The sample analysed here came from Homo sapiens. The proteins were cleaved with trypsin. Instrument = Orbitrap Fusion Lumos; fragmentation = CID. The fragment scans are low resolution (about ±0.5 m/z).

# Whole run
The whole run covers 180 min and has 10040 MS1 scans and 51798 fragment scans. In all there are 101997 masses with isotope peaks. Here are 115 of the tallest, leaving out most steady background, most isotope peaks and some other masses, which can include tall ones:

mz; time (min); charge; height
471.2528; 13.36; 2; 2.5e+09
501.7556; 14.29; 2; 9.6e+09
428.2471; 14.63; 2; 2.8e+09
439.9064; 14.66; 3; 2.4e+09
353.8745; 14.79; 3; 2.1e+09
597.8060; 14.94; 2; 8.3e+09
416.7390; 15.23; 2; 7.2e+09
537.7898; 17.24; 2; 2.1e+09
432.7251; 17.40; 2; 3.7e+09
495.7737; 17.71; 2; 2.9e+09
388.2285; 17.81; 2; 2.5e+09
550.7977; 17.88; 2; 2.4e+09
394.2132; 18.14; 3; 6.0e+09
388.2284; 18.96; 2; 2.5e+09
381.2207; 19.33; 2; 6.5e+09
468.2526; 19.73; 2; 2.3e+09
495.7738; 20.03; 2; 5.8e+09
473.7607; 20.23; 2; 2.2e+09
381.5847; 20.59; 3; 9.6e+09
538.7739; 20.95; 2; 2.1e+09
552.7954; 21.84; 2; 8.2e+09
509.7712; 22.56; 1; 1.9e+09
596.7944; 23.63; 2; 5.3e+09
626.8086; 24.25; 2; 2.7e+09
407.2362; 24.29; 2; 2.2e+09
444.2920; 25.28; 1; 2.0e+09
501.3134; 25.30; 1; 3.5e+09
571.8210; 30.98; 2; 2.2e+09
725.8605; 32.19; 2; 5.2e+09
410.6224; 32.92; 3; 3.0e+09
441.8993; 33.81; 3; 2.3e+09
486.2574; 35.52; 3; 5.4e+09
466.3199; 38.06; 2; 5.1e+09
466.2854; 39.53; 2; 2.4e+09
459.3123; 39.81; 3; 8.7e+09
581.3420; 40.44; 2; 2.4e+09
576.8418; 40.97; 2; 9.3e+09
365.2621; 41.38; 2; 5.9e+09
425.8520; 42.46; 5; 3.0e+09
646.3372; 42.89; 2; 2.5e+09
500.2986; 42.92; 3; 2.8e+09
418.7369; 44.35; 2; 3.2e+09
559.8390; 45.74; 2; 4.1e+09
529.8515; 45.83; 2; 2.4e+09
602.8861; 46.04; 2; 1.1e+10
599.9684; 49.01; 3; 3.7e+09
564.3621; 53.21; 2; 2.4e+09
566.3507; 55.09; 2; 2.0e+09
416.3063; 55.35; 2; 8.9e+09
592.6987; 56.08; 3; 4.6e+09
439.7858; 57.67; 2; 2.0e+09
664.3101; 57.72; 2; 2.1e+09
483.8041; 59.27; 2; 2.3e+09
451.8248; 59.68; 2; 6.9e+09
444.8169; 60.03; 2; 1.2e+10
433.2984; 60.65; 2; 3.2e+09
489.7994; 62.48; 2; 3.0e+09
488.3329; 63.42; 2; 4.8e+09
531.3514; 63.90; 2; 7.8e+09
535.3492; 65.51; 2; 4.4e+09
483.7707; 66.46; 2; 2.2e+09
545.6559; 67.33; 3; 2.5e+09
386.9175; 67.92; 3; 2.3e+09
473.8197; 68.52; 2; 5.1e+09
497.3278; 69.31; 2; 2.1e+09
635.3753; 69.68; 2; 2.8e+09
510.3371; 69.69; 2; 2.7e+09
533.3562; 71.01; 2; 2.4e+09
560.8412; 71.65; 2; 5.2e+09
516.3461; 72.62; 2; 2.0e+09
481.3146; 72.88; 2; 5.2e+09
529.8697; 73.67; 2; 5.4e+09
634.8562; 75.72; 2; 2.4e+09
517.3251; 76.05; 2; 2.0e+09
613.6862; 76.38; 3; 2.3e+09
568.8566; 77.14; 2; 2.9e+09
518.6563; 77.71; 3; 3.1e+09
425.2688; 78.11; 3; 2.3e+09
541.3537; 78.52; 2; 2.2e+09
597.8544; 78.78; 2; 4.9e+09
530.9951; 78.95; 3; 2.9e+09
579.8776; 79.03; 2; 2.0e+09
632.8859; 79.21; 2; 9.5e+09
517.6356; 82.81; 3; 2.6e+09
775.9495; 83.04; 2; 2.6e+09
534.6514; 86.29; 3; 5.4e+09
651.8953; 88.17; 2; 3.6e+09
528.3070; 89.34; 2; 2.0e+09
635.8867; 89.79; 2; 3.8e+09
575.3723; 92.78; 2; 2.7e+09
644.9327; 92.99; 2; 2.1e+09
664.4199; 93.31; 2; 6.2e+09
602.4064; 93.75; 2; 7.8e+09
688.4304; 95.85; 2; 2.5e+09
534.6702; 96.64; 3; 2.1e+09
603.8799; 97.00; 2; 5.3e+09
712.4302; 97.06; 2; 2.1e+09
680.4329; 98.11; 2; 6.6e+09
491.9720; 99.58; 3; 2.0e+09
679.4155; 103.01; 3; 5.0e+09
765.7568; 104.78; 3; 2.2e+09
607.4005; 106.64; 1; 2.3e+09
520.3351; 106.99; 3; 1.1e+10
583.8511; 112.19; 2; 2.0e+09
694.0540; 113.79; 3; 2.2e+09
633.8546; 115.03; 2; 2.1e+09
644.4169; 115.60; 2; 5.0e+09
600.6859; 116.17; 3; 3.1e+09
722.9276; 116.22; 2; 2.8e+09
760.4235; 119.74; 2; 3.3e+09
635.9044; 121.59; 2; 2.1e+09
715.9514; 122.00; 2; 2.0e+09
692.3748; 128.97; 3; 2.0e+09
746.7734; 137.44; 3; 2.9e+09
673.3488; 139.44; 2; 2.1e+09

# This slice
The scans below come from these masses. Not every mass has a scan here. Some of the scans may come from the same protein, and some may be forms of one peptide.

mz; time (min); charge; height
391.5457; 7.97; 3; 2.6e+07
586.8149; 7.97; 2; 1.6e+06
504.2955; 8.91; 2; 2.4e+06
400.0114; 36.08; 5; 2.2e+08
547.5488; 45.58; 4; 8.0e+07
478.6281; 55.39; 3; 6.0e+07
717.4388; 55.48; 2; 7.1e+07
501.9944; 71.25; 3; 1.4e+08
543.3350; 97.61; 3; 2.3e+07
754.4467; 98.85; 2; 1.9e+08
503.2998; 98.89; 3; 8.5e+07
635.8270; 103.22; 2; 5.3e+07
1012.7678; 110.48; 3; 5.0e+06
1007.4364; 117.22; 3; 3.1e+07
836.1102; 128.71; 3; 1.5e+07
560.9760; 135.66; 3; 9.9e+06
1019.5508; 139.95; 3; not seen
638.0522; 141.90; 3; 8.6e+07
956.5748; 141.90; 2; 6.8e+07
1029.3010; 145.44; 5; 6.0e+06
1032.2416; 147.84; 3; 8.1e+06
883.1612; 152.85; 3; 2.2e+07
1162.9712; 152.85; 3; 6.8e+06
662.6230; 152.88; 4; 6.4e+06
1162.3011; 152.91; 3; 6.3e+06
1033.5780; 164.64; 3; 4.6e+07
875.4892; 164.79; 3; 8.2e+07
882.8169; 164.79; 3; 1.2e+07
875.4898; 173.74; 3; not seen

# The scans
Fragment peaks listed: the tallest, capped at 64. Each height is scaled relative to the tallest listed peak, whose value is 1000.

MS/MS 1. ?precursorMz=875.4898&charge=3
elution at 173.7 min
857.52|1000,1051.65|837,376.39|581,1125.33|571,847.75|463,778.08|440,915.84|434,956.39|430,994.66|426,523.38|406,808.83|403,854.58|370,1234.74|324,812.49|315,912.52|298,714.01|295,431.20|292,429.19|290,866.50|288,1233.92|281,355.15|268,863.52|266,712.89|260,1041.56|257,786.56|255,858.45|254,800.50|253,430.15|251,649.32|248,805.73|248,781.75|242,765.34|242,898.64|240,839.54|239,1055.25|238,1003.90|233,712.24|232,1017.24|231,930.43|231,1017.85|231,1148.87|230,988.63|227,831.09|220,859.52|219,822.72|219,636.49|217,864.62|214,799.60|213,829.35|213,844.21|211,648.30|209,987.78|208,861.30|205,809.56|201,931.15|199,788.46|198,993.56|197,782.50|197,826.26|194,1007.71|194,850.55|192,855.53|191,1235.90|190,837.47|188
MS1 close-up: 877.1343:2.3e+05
Best candidate: (tmt)-LGDDNIDVVLSAISAFEIFK(tmt)
Reliability: good
From: HEAT repeat-containing protein 1 (HEATR1, Q9H583)
Explained peaks:
857.52 b6
1051.65 b18 2+
376.39 y1
1125.33 b19 2+
523.38 y2
812.49 b14-H2O 2+
912.52 y5
858.45 b6 M+1
765.34 y4
839.54 b6-H2O
636.49 y3

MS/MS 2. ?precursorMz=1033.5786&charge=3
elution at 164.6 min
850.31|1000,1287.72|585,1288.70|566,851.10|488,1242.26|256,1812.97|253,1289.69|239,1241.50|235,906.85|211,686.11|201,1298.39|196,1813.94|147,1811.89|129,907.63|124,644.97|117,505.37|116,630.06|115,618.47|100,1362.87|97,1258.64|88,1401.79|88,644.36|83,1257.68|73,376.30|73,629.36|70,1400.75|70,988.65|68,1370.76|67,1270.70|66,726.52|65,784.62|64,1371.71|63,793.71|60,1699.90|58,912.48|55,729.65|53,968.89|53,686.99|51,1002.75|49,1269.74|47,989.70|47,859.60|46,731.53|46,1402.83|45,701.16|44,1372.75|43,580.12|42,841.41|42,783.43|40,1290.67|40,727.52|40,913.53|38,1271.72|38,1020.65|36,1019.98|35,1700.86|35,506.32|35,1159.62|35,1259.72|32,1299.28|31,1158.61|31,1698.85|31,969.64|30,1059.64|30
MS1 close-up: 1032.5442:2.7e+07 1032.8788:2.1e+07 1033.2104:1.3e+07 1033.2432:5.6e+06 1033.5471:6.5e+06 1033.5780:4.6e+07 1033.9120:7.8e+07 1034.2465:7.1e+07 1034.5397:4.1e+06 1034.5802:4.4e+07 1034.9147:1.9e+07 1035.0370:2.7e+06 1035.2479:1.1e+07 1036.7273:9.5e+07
Best candidate: (tmt)-VLQGVN(deam)GEMVLSQLLPMAEQLLEK(tmt)
Reliability: good
From: HEAT repeat-containing protein 1 (HEATR1, Q9H583)
Explained peaks:
850.31 b14 2+
1287.72 y9
1288.70 y9 M+1
1241.50 b21 2+
906.85 b15 2+
686.11 b11 2+
1811.89 b15
505.37 y2
618.47 y3
644.36 y9 2+
1257.68 b10
376.30 y1
1400.75 y10
988.65 y6
1370.76 b11
1270.70 y9-NH3
726.52 b5
784.62 b13-H2O 2+
1371.71 b11 M+1
729.65 b12 2+
1269.74 y9-H2O
989.70 y6 M+1
859.60 y5
731.53 y4
701.16 y10 2+
727.52 b5 M+1
1271.72 y9-NH3 M+1
1020.65 b17 2+
506.32 y2 M+1
1158.61 b9
1698.85 b14
1059.64 y7

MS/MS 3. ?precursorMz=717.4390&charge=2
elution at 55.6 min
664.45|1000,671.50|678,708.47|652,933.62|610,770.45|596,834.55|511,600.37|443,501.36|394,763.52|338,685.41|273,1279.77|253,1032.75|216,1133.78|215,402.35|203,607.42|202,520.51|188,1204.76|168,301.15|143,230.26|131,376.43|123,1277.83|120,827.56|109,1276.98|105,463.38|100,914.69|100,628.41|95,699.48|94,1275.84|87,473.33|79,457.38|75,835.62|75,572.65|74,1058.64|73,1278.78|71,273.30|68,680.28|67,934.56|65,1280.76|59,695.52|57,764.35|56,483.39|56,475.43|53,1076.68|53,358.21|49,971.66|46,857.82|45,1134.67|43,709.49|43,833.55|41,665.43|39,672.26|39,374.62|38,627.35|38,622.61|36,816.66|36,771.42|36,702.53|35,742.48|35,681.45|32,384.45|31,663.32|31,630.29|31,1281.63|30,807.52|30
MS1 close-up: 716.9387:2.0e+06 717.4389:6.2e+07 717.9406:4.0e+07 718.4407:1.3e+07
Best candidate: (tmt)-ATVVAVGSGSK(tmt)
Reliability: firm
From: 10 kDa heat shock protein, mitochondrial (HSPE1, P61604)
Explained peaks:
664.45 y5
671.50 b5
708.47 prec-H2O 2+
933.62 y8
770.45 b6
834.55 y7
600.37 b4
501.36 b3
763.52 y6
1032.75 y9
1133.78 y10
402.35 b2
607.42 y4
520.51 y3
301.15 b1
376.43 y1
827.56 b7
463.38 y2
914.69 b8
473.33 a3
835.62 y7 M+1
1058.64 b10
273.30 a1
934.56 y8 M+1
764.35 y6 M+1
483.39 b3-H2O
971.66 b9
1134.67 y10 M+1
665.43 y5 M+1
816.66 y7-H2O
771.42 b6 M+1
384.45 b2-H2O

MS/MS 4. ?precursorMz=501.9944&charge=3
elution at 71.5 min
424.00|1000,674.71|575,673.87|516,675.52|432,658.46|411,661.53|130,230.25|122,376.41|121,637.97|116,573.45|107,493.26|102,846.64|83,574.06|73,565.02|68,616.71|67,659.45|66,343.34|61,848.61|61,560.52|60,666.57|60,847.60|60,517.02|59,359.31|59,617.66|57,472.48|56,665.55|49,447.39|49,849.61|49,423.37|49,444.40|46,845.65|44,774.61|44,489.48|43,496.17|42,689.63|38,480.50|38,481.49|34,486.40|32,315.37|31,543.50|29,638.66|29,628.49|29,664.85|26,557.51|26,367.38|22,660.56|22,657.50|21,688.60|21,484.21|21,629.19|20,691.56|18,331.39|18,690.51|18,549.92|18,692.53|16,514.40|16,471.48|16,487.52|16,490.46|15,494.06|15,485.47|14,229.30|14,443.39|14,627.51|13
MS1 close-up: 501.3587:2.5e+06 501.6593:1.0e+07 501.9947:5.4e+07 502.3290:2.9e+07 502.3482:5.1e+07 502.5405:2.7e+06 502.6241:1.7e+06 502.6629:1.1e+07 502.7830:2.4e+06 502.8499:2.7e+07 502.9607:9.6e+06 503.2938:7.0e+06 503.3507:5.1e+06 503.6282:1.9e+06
Best candidate: (tmt)-EIADLK(tmt)K(tmt)
Reliability: firm
From: HEAT repeat-containing protein 1 (HEATR1, Q9H583)
Explained peaks:
424.00 y3 2+
658.46 b4
376.41 y1
573.45 y6 2+
846.64 y3
659.45 b4 M+1
517.02 y5 2+
444.40 a2
543.50 b3

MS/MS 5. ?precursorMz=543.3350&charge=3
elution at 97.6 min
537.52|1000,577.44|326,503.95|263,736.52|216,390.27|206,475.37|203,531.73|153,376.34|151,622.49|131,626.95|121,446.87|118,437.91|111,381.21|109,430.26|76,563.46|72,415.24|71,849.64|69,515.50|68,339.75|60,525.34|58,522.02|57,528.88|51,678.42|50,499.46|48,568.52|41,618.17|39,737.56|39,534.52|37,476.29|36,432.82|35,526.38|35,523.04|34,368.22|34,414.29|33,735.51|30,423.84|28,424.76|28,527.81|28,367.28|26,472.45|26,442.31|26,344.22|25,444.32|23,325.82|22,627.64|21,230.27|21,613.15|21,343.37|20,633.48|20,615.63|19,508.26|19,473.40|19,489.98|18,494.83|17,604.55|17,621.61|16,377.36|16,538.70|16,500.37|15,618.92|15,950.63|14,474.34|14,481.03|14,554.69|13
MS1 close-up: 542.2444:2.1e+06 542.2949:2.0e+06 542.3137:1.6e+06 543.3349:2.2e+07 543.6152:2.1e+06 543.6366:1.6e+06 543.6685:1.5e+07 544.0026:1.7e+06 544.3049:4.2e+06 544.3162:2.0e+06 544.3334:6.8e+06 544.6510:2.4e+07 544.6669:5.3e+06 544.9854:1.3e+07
Best candidate: (tmt)-ITPHTLNFVK(tmt)
Reliability: firm
From: Transformation/transcription domain-associated protein (TRRAP, Q9Y4A5)
Explained peaks:
537.52 prec-H2O 3+
577.44 b8 2+
503.95 b7 2+
736.52 y4
390.27 b5 2+
475.37 y2
376.34 y1
622.49 y3
626.95 b9 2+
446.87 b6 2+
437.91 b6-H2O 2+
381.21 b5-H2O 2+
849.64 y5
339.75 b4 2+
678.42 b4
737.56 y4 M+1
476.29 y2 M+1
444.32 b2
343.37 b1
377.36 y1 M+1
950.63 y6

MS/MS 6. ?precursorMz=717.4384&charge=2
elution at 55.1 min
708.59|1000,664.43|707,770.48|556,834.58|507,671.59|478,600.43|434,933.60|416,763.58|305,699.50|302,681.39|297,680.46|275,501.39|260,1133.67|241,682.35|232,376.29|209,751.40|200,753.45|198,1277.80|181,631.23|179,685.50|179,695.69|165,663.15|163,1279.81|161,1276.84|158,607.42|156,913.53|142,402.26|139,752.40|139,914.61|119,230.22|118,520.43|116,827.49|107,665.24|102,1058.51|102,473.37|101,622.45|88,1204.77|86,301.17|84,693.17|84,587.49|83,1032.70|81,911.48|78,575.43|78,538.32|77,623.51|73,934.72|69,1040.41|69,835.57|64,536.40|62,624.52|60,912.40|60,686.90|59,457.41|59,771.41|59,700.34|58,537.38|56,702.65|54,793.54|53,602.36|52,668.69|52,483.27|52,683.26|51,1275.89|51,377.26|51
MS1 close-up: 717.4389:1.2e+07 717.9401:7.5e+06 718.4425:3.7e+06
Same precursor as scan 3. Recurring here: that scan's y3, y4, y5, y6, y7, y8, y9 and y10.
Best candidate: (tmt)-ATVVAVGSGSK(tmt)
Reliability: firm
From: 10 kDa heat shock protein, mitochondrial (HSPE1, P61604)
Explained peaks:
708.59 prec-H2O 2+
664.43 y5
770.48 b6
834.58 y7
671.59 b5
600.43 b4
933.60 y8
763.58 y6
501.39 b3
1133.67 y10
376.29 y1
607.42 y4
402.26 b2
914.61 b8
520.43 y3
827.49 b7
665.24 y5 M+1
1058.51 b10
473.37 a3
301.17 b1
1032.70 y9
934.72 y8 M+1
835.57 y7 M+1
771.41 b6 M+1
483.27 b3-H2O
377.26 y1 M+1

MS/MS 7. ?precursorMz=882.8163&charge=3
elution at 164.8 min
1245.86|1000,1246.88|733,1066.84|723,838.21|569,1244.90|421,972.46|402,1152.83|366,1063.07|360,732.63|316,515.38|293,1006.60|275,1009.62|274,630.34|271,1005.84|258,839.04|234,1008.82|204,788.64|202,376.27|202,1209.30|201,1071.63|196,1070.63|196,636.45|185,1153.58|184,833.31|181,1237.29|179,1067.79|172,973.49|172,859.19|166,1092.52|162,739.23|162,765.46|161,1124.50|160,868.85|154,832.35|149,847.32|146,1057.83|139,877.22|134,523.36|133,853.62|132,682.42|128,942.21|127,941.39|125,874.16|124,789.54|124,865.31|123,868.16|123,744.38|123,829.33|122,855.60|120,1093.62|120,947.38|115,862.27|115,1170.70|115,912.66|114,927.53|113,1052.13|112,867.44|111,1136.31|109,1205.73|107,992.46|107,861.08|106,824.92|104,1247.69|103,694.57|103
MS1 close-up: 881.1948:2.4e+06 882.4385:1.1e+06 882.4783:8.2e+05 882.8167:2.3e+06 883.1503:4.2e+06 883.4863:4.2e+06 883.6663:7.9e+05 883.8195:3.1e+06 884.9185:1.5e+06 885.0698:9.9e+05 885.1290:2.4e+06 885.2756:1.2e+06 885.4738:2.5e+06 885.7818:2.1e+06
Best candidate: no peptide assigned

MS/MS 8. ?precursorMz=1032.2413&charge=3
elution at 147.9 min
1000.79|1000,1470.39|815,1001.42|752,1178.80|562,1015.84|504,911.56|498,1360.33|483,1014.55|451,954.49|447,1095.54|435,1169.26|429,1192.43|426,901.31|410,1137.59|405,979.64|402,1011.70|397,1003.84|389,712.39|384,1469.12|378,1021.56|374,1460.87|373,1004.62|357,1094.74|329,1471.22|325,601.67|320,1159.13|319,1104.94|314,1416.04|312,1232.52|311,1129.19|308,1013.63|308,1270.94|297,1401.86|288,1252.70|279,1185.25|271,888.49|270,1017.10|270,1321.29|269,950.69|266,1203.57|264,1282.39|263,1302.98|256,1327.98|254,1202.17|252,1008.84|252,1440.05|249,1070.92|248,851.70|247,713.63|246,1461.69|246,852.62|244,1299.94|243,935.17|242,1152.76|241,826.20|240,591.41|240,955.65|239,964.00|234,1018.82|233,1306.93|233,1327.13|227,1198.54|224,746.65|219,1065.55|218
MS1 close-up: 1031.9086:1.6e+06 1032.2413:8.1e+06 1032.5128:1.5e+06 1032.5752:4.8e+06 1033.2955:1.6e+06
Best candidate: (tmt)-FLTFLQDGEVQFLQEK(tmt)PAQQLR picked at isotope +1
Reliability: tentative
Alternatives: (tmt)-FLTFLQDGEVQ(deam)FLQEK(tmt)PAQQLR - speculative
The 1 Da shift has two readings: isotope or deamidation.
From: Transformation/transcription domain-associated protein (TRRAP, Q9Y4A5), if the peptide is right
Explained peaks (best match):
1000.79 y15 2+
1178.80 y18 2+
979.64 b6
712.39 y6
1094.74 b7
1302.98 y20 2+
1440.05 y10
851.70 b5
591.41 b3
1198.54 y8

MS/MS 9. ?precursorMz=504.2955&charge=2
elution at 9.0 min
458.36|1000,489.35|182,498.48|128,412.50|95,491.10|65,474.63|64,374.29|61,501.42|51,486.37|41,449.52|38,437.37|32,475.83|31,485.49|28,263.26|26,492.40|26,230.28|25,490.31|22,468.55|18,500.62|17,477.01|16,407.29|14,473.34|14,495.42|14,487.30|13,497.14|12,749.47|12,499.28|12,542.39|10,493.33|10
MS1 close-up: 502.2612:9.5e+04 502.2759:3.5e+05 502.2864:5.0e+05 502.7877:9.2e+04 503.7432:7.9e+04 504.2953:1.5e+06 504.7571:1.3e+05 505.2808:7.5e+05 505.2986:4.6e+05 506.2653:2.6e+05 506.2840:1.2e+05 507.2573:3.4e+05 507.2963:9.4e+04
Best candidate: not identified

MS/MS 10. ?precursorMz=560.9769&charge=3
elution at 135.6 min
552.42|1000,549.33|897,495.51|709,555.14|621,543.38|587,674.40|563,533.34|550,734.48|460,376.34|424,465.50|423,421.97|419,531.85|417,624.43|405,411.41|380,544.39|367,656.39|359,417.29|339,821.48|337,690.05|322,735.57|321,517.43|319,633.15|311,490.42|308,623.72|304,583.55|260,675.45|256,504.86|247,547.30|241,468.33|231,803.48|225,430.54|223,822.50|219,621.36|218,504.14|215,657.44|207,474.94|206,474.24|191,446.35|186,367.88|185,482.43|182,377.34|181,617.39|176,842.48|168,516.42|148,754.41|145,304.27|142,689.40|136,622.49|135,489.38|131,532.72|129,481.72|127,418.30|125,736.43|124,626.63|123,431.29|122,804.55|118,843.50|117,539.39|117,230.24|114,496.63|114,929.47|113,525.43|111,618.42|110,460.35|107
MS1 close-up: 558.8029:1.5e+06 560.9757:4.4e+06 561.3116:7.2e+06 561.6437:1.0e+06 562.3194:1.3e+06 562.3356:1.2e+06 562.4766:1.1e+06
Best candidate: (tmt)-DLYLSWGTVLER
Reliability: firm
From: Gem-associated protein 5 (GEMIN5, Q8TEQ6)
Explained peaks:
495.51 b6-H2O 2+
555.14 prec-H2O 3+
674.40 y6
734.48 b4
417.29 y3
821.48 b5
633.15 b9 2+
583.55 b8 2+
675.45 y6 M+1
803.48 b5-H2O
822.50 b5 M+1
621.36 b3
474.24 y8 2+
617.39 y5
516.42 y4
304.27 y2
689.40 b10 2+
418.30 y3 M+1
804.55 b5-H2O M+1

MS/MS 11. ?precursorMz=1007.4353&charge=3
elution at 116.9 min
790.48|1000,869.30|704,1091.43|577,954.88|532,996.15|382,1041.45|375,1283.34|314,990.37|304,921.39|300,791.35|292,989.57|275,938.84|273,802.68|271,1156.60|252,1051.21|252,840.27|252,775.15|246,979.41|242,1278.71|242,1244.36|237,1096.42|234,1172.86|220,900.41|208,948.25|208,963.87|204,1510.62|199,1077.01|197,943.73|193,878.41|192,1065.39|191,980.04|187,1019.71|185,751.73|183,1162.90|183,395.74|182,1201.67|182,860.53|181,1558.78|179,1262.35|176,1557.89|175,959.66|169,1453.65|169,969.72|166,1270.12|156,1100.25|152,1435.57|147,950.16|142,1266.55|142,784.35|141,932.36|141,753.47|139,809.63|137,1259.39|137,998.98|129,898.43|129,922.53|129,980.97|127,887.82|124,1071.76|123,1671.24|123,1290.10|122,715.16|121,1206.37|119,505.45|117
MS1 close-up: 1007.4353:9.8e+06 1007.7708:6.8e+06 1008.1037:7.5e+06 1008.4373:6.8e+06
Best candidate: (ac)-MMNNSGYSDAGLGLGDETDEMPSTEK(tmt)
Reliability: good
From: Filamin-C (FLNC, Q14315)
Explained peaks:
790.48 y5
869.30 y14 2+
1091.43 y19 2+
954.88 y16 2+
1041.45 b20-H2O 2+
1283.34 b12
990.37 y17 2+
921.39 y6
791.35 y5 M+1
840.27 b7
1096.42 b10-NH3
1172.86 y20 2+
1510.62 y11 or b15
395.74 y5 2+
860.53 y14-H2O 2+
1453.65 b14
1435.57 b14-H2O
1266.55 y9
784.35 y12 2+
922.53 y6 M+1
505.45 y2

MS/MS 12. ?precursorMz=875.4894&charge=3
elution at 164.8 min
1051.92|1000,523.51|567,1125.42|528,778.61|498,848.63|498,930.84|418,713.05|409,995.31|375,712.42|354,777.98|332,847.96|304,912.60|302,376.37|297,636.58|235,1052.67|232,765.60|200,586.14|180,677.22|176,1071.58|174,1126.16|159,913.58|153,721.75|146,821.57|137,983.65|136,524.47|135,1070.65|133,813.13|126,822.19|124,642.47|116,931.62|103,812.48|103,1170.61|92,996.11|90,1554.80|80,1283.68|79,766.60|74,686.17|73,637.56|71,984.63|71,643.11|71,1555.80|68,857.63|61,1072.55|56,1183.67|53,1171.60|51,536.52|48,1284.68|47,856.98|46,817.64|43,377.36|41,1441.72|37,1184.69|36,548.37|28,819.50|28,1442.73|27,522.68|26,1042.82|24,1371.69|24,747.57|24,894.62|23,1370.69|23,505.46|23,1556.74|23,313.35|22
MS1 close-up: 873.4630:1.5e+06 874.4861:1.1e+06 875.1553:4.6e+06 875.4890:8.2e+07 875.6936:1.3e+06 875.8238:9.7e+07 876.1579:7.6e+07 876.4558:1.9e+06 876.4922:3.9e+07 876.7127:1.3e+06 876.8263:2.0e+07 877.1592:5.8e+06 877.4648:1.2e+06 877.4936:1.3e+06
The same precursor as scan 1, but 9 min earlier. The peaks in common include that scan's b6, b18 2+, b19 2+, y1, y2, y3, y4 and y5.
Best candidate: (tmt)-LGDDNIDVVLSAISAFEIFK(tmt)
Reliability: firm
From: HEAT repeat-containing protein 1 (HEATR1, Q9H583)
Explained peaks:
1051.92 b18 2+
523.51 y2
1125.42 b19 2+
930.84 b16 2+
995.31 b17 2+
712.42 b12-H2O 2+
847.96 b15-H2O 2+
912.60 y5
376.37 y1
636.58 y3
1052.67 y7-H2O
765.60 y4
586.14 b9 2+
677.22 b11-H2O 2+
1071.58 b8
913.58 y5 M+1
721.75 b12 2+
821.57 b14 2+
983.65 y6
524.47 y2 M+1
1070.65 y7
642.47 b10 2+
812.48 b14-H2O 2+
1170.61 b9
1554.80 b13
1283.68 b10
766.60 y4 M+1
686.17 b11 2+
637.56 y3 M+1
984.63 y6 M+1
1555.80 b13 M+1
857.63 b6
1072.55 b8 M+1
1183.67 y8
1171.60 b9 M+1
1284.68 b10 M+1
856.98 b15 2+
377.36 y1 M+1
1441.72 b12
1184.69 y8 M+1
1442.73 b12 M+1
1042.82 b18-H2O 2+
1371.69 b11 M+1
747.57 y4-H2O
894.62 y5-H2O
1370.69 b11
505.46 y2-H2O

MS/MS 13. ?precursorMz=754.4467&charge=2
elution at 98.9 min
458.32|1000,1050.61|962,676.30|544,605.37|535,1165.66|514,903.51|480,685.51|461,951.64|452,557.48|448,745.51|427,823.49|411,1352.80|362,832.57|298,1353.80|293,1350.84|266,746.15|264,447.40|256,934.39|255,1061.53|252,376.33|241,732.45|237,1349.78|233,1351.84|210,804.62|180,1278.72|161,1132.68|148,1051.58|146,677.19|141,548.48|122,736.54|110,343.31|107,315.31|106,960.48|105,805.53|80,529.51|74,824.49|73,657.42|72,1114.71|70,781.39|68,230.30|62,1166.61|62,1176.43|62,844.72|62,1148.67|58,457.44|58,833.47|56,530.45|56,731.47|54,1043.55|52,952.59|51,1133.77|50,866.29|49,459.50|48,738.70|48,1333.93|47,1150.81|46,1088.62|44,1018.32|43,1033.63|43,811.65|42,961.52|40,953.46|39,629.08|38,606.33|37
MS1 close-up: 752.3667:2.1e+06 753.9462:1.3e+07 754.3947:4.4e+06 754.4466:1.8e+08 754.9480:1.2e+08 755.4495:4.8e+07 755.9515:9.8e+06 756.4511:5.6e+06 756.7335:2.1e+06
Best candidate: (tmt)-LDVQFAGTAK(tmt)
Reliability: firm
From: Filamin-C (FLNC, Q14315)
Explained peaks:
458.32 b2
1050.61 y8
676.30 y5
605.37 y4
1165.66 y9
903.51 b6
685.51 b4
951.64 y7
557.48 b3
745.51 prec-H2O 2+
823.49 y6
832.57 b5
447.40 y2
1061.53 b8
376.33 y1
1132.68 b9
1051.58 y8 M+1
677.19 y5 M+1
548.48 y3
343.31 b1
315.31 a1
960.48 b7
529.51 a3
824.49 y6 M+1
657.42 a4
1114.71 b9-H2O
1166.61 y9 M+1
1148.67 y9-NH3
833.47 b5 M+1
1043.55 b8-H2O
952.59 y7 M+1
1133.77 b9 M+1
459.50 b2 M+1
961.52 b7 M+1
606.33 y4 M+1

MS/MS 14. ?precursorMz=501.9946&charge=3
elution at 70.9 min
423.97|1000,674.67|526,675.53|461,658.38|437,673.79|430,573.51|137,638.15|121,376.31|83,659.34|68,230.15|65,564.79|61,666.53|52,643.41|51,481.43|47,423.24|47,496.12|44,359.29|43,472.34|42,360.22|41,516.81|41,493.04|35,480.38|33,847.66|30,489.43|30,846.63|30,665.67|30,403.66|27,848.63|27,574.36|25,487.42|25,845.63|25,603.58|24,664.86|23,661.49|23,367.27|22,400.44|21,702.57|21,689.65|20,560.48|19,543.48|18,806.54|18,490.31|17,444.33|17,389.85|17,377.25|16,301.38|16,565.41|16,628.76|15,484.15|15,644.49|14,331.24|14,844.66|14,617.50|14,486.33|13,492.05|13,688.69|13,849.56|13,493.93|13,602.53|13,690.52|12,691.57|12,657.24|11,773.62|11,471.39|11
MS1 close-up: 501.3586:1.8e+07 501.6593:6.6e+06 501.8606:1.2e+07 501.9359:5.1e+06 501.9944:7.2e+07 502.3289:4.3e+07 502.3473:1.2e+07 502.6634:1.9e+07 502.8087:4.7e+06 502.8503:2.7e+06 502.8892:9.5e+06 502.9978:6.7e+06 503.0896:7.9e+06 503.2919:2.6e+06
The same precursor as scan 4. Shared peaks include that scan's b4, y1, y3, y3 2+, y5 2+ and y6 2+.
Best candidate: (tmt)-EIADLK(tmt)K(tmt)
Reliability: firm
From: HEAT repeat-containing protein 1 (HEATR1, Q9H583)
Explained peaks:
423.97 y3 2+
658.38 b4
573.51 y6 2+
376.31 y1
659.34 b4 M+1
481.43 y4 2+
472.34 b2
516.81 y5 2+
846.63 y3
367.27 y2 2+
377.25 y1 M+1

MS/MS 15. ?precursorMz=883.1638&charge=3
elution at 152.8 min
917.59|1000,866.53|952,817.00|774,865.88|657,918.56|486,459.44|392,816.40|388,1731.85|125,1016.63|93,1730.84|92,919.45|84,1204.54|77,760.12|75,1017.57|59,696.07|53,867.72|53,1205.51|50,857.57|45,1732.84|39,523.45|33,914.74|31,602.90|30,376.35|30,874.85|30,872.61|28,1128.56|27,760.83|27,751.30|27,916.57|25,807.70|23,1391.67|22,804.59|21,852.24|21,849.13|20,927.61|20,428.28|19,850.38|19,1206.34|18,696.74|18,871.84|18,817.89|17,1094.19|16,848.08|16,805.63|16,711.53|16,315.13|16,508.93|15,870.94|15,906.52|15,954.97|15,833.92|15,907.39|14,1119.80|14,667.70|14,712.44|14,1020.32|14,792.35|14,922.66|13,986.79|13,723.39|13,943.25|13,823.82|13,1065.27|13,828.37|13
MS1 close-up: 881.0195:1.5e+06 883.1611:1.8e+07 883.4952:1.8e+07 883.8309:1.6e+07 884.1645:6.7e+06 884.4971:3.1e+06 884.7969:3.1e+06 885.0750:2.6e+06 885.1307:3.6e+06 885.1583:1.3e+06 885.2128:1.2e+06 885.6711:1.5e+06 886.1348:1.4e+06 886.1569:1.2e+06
Best candidate: (tmt)-TTDSGLTEGIWQLVPPSLFK(tmt)
Reliability: good
From: BRCA1-A complex subunit RAP80 (UIMC1, Q96RL1)
Explained peaks:
917.59 y6
865.88 b14 2+
918.56 y6 M+1
459.44 y6 2+
816.40 b13 2+
1016.63 y7
1730.84 b14
1204.54 b10
760.12 b12 2+
1017.57 y7 M+1
696.07 b11 2+
1205.51 b10 M+1
523.45 y2
914.74 b15 2+
602.90 b10 2+
376.35 y1
804.59 b6

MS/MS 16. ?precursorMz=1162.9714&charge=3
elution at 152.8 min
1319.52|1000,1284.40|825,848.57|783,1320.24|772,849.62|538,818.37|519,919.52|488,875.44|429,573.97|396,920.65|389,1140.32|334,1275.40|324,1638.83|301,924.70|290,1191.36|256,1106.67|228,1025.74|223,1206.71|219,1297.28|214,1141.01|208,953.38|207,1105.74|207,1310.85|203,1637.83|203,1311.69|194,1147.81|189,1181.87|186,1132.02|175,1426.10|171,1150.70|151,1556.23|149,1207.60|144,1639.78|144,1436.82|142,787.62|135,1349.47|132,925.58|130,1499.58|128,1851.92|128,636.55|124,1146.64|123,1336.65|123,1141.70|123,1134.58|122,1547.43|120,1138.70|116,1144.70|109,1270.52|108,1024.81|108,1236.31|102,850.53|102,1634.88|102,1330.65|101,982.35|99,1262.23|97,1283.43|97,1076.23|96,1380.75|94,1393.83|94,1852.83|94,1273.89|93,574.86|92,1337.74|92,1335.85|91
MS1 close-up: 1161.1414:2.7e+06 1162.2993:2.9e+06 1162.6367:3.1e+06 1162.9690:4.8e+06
Best candidate: (tmt)-SLK(tmt)PFDFILDN(deam)VGGSTETWAPDFLK(tmt) picked at isotope +1
Reliability: fair
Alternatives: (tmt)-SLK(tmt)PFDFILDNVGGSTETWAPDFLK(tmt) picked at isotope +2 - speculative
The 1 Da shift has two readings: isotope or deamidation.
From: NAD(P)H oxidoreductase RTN4IP1, mitochondrial (RTN4IP1, Q8WWV3)
Explained peaks (best match):
1319.52 b20 2+
1284.40 b19 2+
848.57 y5
849.62 y5 M+1
818.37 b10 2+
919.52 y6
875.44 b11 2+
573.97 b6 2+
1275.40 b19-H2O 2+
1191.36 b18 2+
1025.74 b15 2+
1206.71 y8
1141.01 b17 2+
1105.74 y7
1310.85 b20-H2O 2+
1637.83 y13
1426.10 b22 2+
1556.23 b24 2+
1207.60 y8 M+1
1436.82 y10
787.62 b3
1499.58 b23 2+
1851.92 y15
636.55 y3
1146.64 b6
1634.88 b10
982.35 b14 2+
1076.23 b16 2+
1852.83 y15 M+1
1335.85 y9

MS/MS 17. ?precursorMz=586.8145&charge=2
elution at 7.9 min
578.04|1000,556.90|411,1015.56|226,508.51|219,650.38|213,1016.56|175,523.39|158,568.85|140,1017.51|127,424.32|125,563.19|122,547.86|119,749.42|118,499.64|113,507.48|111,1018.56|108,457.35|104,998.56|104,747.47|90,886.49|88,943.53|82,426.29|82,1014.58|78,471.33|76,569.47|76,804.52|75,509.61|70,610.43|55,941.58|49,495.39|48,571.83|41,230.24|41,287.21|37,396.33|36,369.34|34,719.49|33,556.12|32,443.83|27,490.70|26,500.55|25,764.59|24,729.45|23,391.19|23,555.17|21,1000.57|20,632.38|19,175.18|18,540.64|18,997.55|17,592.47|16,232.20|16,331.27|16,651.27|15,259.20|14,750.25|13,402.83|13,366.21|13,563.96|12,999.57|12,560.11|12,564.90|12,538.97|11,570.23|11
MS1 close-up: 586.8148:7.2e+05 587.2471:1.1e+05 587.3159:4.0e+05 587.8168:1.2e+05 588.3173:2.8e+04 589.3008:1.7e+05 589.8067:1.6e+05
Best candidate: (tmt)-GHVSHGHGR
Reliability: firm
From: Large ribosomal subunit protein uL15 (RPL27A, P46776)
Explained peaks:
578.04 prec-H2O 2+
650.38 y6
523.39 b3
424.32 b2
563.19 y5
749.42 y7
998.56 b8
747.47 b5
886.49 y8
426.29 y4
471.33 b7 2+
804.52 b6
610.43 b4
941.58 b7
495.39 a3
287.21 b1
396.33 a2
369.34 y3
719.49 a5
443.83 y8 2+
729.45 b5-H2O
175.18 y1
232.20 y2
651.27 y6 M+1
750.25 y7 M+1
999.57 b8 M+1

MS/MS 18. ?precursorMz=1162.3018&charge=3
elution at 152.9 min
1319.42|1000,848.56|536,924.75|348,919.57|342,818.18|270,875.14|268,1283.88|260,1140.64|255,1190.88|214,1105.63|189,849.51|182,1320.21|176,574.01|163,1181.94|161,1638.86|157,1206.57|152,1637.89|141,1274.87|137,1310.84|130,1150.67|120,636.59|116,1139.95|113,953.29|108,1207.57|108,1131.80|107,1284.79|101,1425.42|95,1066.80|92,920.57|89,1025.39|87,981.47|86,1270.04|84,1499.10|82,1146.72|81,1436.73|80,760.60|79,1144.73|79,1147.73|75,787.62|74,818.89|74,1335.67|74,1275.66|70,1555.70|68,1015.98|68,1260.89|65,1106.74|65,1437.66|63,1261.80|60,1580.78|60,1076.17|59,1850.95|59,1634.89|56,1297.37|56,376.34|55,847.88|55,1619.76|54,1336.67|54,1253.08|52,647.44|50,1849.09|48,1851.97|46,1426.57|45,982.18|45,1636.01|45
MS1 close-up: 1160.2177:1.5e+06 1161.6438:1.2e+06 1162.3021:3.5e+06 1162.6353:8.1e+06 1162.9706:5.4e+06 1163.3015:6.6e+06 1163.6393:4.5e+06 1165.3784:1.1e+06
Best candidate: (tmt)-SLK(tmt)PFDFILDNVGGSTETWAPDFLK(tmt)
Reliability: firm
From: NAD(P)H oxidoreductase RTN4IP1, mitochondrial (RTN4IP1, Q8WWV3)
Explained peaks:
1319.42 b20 2+
848.56 y5
924.75 b12 2+
919.57 y6
818.18 b10 2+
875.14 b11 2+
1283.88 b19 2+
1190.88 b18 2+
1105.63 y7
849.51 y5 M+1
574.01 b6 2+
1181.94 b18-H2O 2+
1638.86 y13 M+1
1206.57 y8
1637.89 y13
1274.87 b19-H2O 2+
636.59 y3
1139.95 b17 2+
953.29 b13 2+
1207.57 y8 M+1
1425.42 b22 2+
1066.80 b16-H2O 2+
920.57 y6 M+1
1025.39 b15 2+
981.47 b14 2+
1499.10 b23 2+
1146.72 b6
1436.73 y10
760.60 b9 2+
787.62 b3
1335.67 y9
1106.74 y7 M+1
1437.66 y10 M+1
1580.78 y12
1850.95 y15
1634.89 b10
376.34 y1
1619.76 y13-H2O
1336.67 y9 M+1
647.44 b7 2+
1851.97 y15 M+1
1636.01 b10 M+1

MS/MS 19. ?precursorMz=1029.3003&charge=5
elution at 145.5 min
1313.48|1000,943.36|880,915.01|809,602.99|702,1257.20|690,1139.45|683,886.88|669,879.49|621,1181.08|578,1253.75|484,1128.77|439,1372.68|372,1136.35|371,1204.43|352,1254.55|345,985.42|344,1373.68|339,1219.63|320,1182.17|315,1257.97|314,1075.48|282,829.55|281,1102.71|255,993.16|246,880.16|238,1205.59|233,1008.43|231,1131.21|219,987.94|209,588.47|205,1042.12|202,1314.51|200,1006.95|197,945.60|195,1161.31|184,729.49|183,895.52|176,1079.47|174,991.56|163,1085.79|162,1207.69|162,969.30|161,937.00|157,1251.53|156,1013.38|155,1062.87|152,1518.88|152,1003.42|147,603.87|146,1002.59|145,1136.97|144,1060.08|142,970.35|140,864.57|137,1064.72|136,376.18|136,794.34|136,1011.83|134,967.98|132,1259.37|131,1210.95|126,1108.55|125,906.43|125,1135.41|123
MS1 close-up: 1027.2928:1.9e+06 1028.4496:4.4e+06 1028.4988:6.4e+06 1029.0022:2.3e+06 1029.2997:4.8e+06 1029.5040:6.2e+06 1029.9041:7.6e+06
Best candidate: (tmt)-YWPTEPGEYAVHVIC(cam)DDEDIRDSPFIAHILPAPPDC(cam)FPDK(tmt) picked at isotope +2
Reliability: good
From: Filamin-C (FLNC, Q14315)
Explained peaks:
602.99 y8 2+
1257.20 b30 3+
879.49 y21 3+
1253.75 b19 2+
1372.68 y10
1204.43 y8
985.42 b6-H2O
1373.68 y10 M+1
1219.63 b29 3+
880.16 b13 2+
1205.59 y8 M+1
588.47 y3
895.52 y5
1003.42 b6
376.18 y1
906.43 b5

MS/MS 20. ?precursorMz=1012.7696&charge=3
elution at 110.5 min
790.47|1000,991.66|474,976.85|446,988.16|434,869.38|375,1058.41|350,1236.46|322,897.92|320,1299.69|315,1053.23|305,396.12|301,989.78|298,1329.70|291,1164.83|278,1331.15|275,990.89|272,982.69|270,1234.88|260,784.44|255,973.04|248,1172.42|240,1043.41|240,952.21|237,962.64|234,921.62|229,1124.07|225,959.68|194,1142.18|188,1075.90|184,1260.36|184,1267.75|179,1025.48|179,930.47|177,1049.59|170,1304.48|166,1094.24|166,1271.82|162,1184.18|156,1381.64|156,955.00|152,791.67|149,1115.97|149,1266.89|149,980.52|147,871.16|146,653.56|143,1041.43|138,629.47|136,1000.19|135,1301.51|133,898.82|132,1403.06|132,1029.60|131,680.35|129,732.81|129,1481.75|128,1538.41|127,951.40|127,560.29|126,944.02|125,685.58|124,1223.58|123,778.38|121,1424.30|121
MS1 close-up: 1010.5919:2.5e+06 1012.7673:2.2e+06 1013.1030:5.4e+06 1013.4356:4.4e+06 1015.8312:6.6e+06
Best candidate: (ac)-MM(ox)NNSGYSDAGLGLGDETDEMPSTEK(tmt)
Reliability: tentative
Alternatives: (ac)-M(ox)MNNSGYSDAGLGLGDETDEMPSTEK(tmt) - tentative
The site of the modification is ambiguous.
From: Filamin-C (FLNC, Q14315)
Explained peaks (best match):
790.47 y5
869.38 y14 2+
1058.41 b9 or b20 2+
1299.69 b12
396.12 y5 2+
1331.15 b25 2+
784.44 y12 2+
1172.42 b22 2+ or y20 2+
921.62 y6
1124.07 b21 2+
1049.59 b20-H2O 2+
1266.89 b24 2+ or y9
1041.43 b9-NH3
1301.51 y23 2+

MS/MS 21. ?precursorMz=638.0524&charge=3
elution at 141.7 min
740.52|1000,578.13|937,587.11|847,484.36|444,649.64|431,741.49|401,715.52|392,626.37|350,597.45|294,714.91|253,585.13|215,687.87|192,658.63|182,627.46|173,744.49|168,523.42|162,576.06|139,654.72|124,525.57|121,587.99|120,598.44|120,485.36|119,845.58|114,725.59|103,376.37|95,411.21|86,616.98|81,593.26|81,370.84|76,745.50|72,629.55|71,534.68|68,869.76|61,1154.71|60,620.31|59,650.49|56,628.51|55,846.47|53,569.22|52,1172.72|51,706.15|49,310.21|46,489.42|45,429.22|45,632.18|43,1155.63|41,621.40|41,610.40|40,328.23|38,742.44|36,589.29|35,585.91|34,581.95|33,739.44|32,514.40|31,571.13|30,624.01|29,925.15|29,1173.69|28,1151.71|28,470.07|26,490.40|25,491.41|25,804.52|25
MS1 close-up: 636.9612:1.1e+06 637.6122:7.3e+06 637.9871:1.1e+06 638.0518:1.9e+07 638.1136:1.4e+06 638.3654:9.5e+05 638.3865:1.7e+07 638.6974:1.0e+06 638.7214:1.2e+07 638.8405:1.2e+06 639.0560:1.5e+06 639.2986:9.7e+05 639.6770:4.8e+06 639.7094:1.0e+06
Best candidate: (tmt)-VNALLPTETFIPVIR
Reliability: firm
From: HEAT repeat-containing protein 1 (HEATR1, Q9H583)
Explained peaks:
740.52 b5
587.11 y10 2+
484.36 y4
649.64 b10-H2O 2+
741.49 b5 M+1
597.45 y5
714.91 b11 2+
585.13 b9 2+
658.63 b10 2+
744.49 y6
576.06 b9-H2O 2+
525.57 b8-H2O 2+
598.44 y5 M+1
485.36 y4 M+1
845.58 y7
745.50 y6 M+1
1154.71 y10-H2O
846.47 y7 M+1
1172.72 y10
610.40 b4-NH3
514.40 b3
1173.69 y10 M+1
1151.71 b9-NH3

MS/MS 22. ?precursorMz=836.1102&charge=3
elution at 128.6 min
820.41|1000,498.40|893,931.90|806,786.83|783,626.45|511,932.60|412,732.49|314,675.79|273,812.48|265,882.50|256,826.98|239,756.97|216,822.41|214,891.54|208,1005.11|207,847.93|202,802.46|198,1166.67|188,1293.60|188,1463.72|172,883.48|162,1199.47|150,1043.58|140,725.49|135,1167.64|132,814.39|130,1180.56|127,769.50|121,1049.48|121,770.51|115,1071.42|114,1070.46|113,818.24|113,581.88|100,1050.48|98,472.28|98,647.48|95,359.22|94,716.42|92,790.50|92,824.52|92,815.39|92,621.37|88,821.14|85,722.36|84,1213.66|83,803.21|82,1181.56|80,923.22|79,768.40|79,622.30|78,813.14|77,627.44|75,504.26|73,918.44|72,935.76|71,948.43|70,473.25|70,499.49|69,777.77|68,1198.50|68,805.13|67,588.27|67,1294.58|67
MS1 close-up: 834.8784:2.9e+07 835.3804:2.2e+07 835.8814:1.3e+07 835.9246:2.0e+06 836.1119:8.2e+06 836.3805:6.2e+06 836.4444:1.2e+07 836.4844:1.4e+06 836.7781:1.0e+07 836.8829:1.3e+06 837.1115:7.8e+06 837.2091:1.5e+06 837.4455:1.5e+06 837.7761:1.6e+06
Best candidate: (tmt)-AVSTSDTGTMLGLC(cam)ASVQPLLR
Reliability: firm
From: Solute carrier family 67 member A1 (SLC67A1, Q96BI1)
Explained peaks:
498.40 y4
931.90 b17-H2O 2+
626.45 y5
732.49 b13 2+
675.79 b12 2+
812.48 y7
882.50 b16-H2O 2+
891.54 b7 or b16 2+
1005.11 b18 2+
847.93 b15 2+
1166.67 b21 2+
1293.60 b11
1463.72 b13
1043.58 y9
725.49 y6
1180.56 b10
1049.48 b9
1050.48 b9 M+1
647.48 b11 2+
790.50 b6
1213.66 y11
1181.56 b10 M+1
627.44 y5 M+1
948.43 b8
499.49 y4 M+1
588.27 b4
1294.58 b11 M+1

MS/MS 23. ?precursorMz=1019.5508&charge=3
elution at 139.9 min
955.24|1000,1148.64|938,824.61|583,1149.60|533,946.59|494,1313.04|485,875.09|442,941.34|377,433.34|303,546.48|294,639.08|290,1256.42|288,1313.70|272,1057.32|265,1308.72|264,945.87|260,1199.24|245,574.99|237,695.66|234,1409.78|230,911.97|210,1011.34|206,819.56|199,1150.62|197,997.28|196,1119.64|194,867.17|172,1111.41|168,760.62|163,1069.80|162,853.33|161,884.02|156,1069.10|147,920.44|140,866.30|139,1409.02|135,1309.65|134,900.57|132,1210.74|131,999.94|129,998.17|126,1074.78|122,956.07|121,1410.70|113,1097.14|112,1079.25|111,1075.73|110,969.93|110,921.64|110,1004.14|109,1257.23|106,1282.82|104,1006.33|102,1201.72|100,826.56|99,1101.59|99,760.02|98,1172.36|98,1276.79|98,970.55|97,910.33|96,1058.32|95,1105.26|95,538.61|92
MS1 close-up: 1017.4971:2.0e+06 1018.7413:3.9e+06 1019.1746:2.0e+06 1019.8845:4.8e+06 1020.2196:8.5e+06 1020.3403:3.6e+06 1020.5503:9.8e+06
Best candidate: (tmt)-K(tmt)EVFLSNLEETC(cam)PMTC(cam)ILGK(tmt)
Reliability: firm
From: Protein polybromo-1 (PBRM1, Q86U86)
Explained peaks:
955.24 b12 2+
1148.64 y8
824.61 b10 2+
1149.60 y8 M+1
1313.04 b18 2+
875.09 b11 2+
433.34 y2
546.48 y3
639.08 b7 2+
1256.42 b17 2+
1308.72 y9
574.99 y8 2+
695.66 b8 2+
1409.78 y10
819.56 y5
1119.64 b15 2+
1069.10 b14 2+
1309.65 y9 M+1
1410.70 y10 M+1
760.02 b9 2+
1276.79 b7
538.61 b5 2+

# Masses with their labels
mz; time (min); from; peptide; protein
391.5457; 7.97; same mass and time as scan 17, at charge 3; (tmt)-GHVSHGHGR; RPL27A
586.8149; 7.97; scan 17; (tmt)-GHVSHGHGR; RPL27A
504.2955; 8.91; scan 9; unknown; -
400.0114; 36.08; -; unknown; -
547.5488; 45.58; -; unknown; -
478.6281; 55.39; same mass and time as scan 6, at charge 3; (tmt)-ATVVAVGSGSK(tmt); HSPE1
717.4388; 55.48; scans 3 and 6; (tmt)-ATVVAVGSGSK(tmt); HSPE1
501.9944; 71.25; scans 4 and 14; (tmt)-EIADLK(tmt)K(tmt); HEATR1
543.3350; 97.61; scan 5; (tmt)-ITPHTLNFVK(tmt); TRRAP
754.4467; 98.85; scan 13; (tmt)-LDVQFAGTAK(tmt); FLNC
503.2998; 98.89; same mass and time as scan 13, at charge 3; (tmt)-LDVQFAGTAK(tmt); FLNC
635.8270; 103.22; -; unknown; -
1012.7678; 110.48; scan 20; (ac)-MM(ox)NNSGYSDAGLGLGDETDEMPSTEK(tmt) (site uncertain); FLNC
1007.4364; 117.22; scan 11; (ac)-MMNNSGYSDAGLGLGDETDEMPSTEK(tmt); FLNC
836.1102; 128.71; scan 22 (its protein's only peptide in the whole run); (tmt)-AVSTSDTGTMLGLC(cam)ASVQPLLR; SLC67A1 (rests on one peptide)
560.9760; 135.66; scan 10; (tmt)-DLYLSWGTVLER; GEMIN5
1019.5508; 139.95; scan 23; (tmt)-K(tmt)EVFLSNLEETC(cam)PMTC(cam)ILGK(tmt); PBRM1
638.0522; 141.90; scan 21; (tmt)-VNALLPTETFIPVIR; HEATR1
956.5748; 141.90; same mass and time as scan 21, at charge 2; (tmt)-VNALLPTETFIPVIR; HEATR1
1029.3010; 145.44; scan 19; (tmt)-YWPTEPGEYAVHVIC(cam)DDEDIRDSPFIAHILPAPPDC(cam)FPDK(tmt) picked at isotope +2; FLNC
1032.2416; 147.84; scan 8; (tmt)-FLTFLQDGEVQFLQEK(tmt)PAQQLR picked at isotope +1 (uncertain); TRRAP, if the peptide is right
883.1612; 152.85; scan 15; (tmt)-TTDSGLTEGIWQLVPPSLFK(tmt); UIMC1
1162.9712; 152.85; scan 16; (tmt)-SLK(tmt)PFDFILDN(deam)VGGSTETWAPDFLK(tmt) picked at isotope +1 (uncertain); RTN4IP1
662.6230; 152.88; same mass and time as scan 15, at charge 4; (tmt)-TTDSGLTEGIWQLVPPSLFK(tmt); UIMC1
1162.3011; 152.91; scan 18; (tmt)-SLK(tmt)PFDFILDNVGGSTETWAPDFLK(tmt); RTN4IP1
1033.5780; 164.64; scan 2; (tmt)-VLQGVN(deam)GEMVLSQLLPMAEQLLEK(tmt); HEATR1
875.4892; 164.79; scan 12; (tmt)-LGDDNIDVVLSAISAFEIFK(tmt); HEATR1
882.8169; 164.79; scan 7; unknown; -
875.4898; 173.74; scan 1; (tmt)-LGDDNIDVVLSAISAFEIFK(tmt); HEATR1

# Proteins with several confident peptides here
- Scans 1, 2, 4, 12, 14 and 21: 4 peptides of HEAT repeat-containing protein 1 (HEATR1, Q9H583). These scans cover residues 450-456, 526-545, 1021-1044 and 1591-1605 of its 2144 residues.
- Scans 11, 13, 19 and 20: 3 peptides of Filamin-C (FLNC, Q14315). These scans cover residues 1-26, 630-669 and 902-911 of its 2725 residues.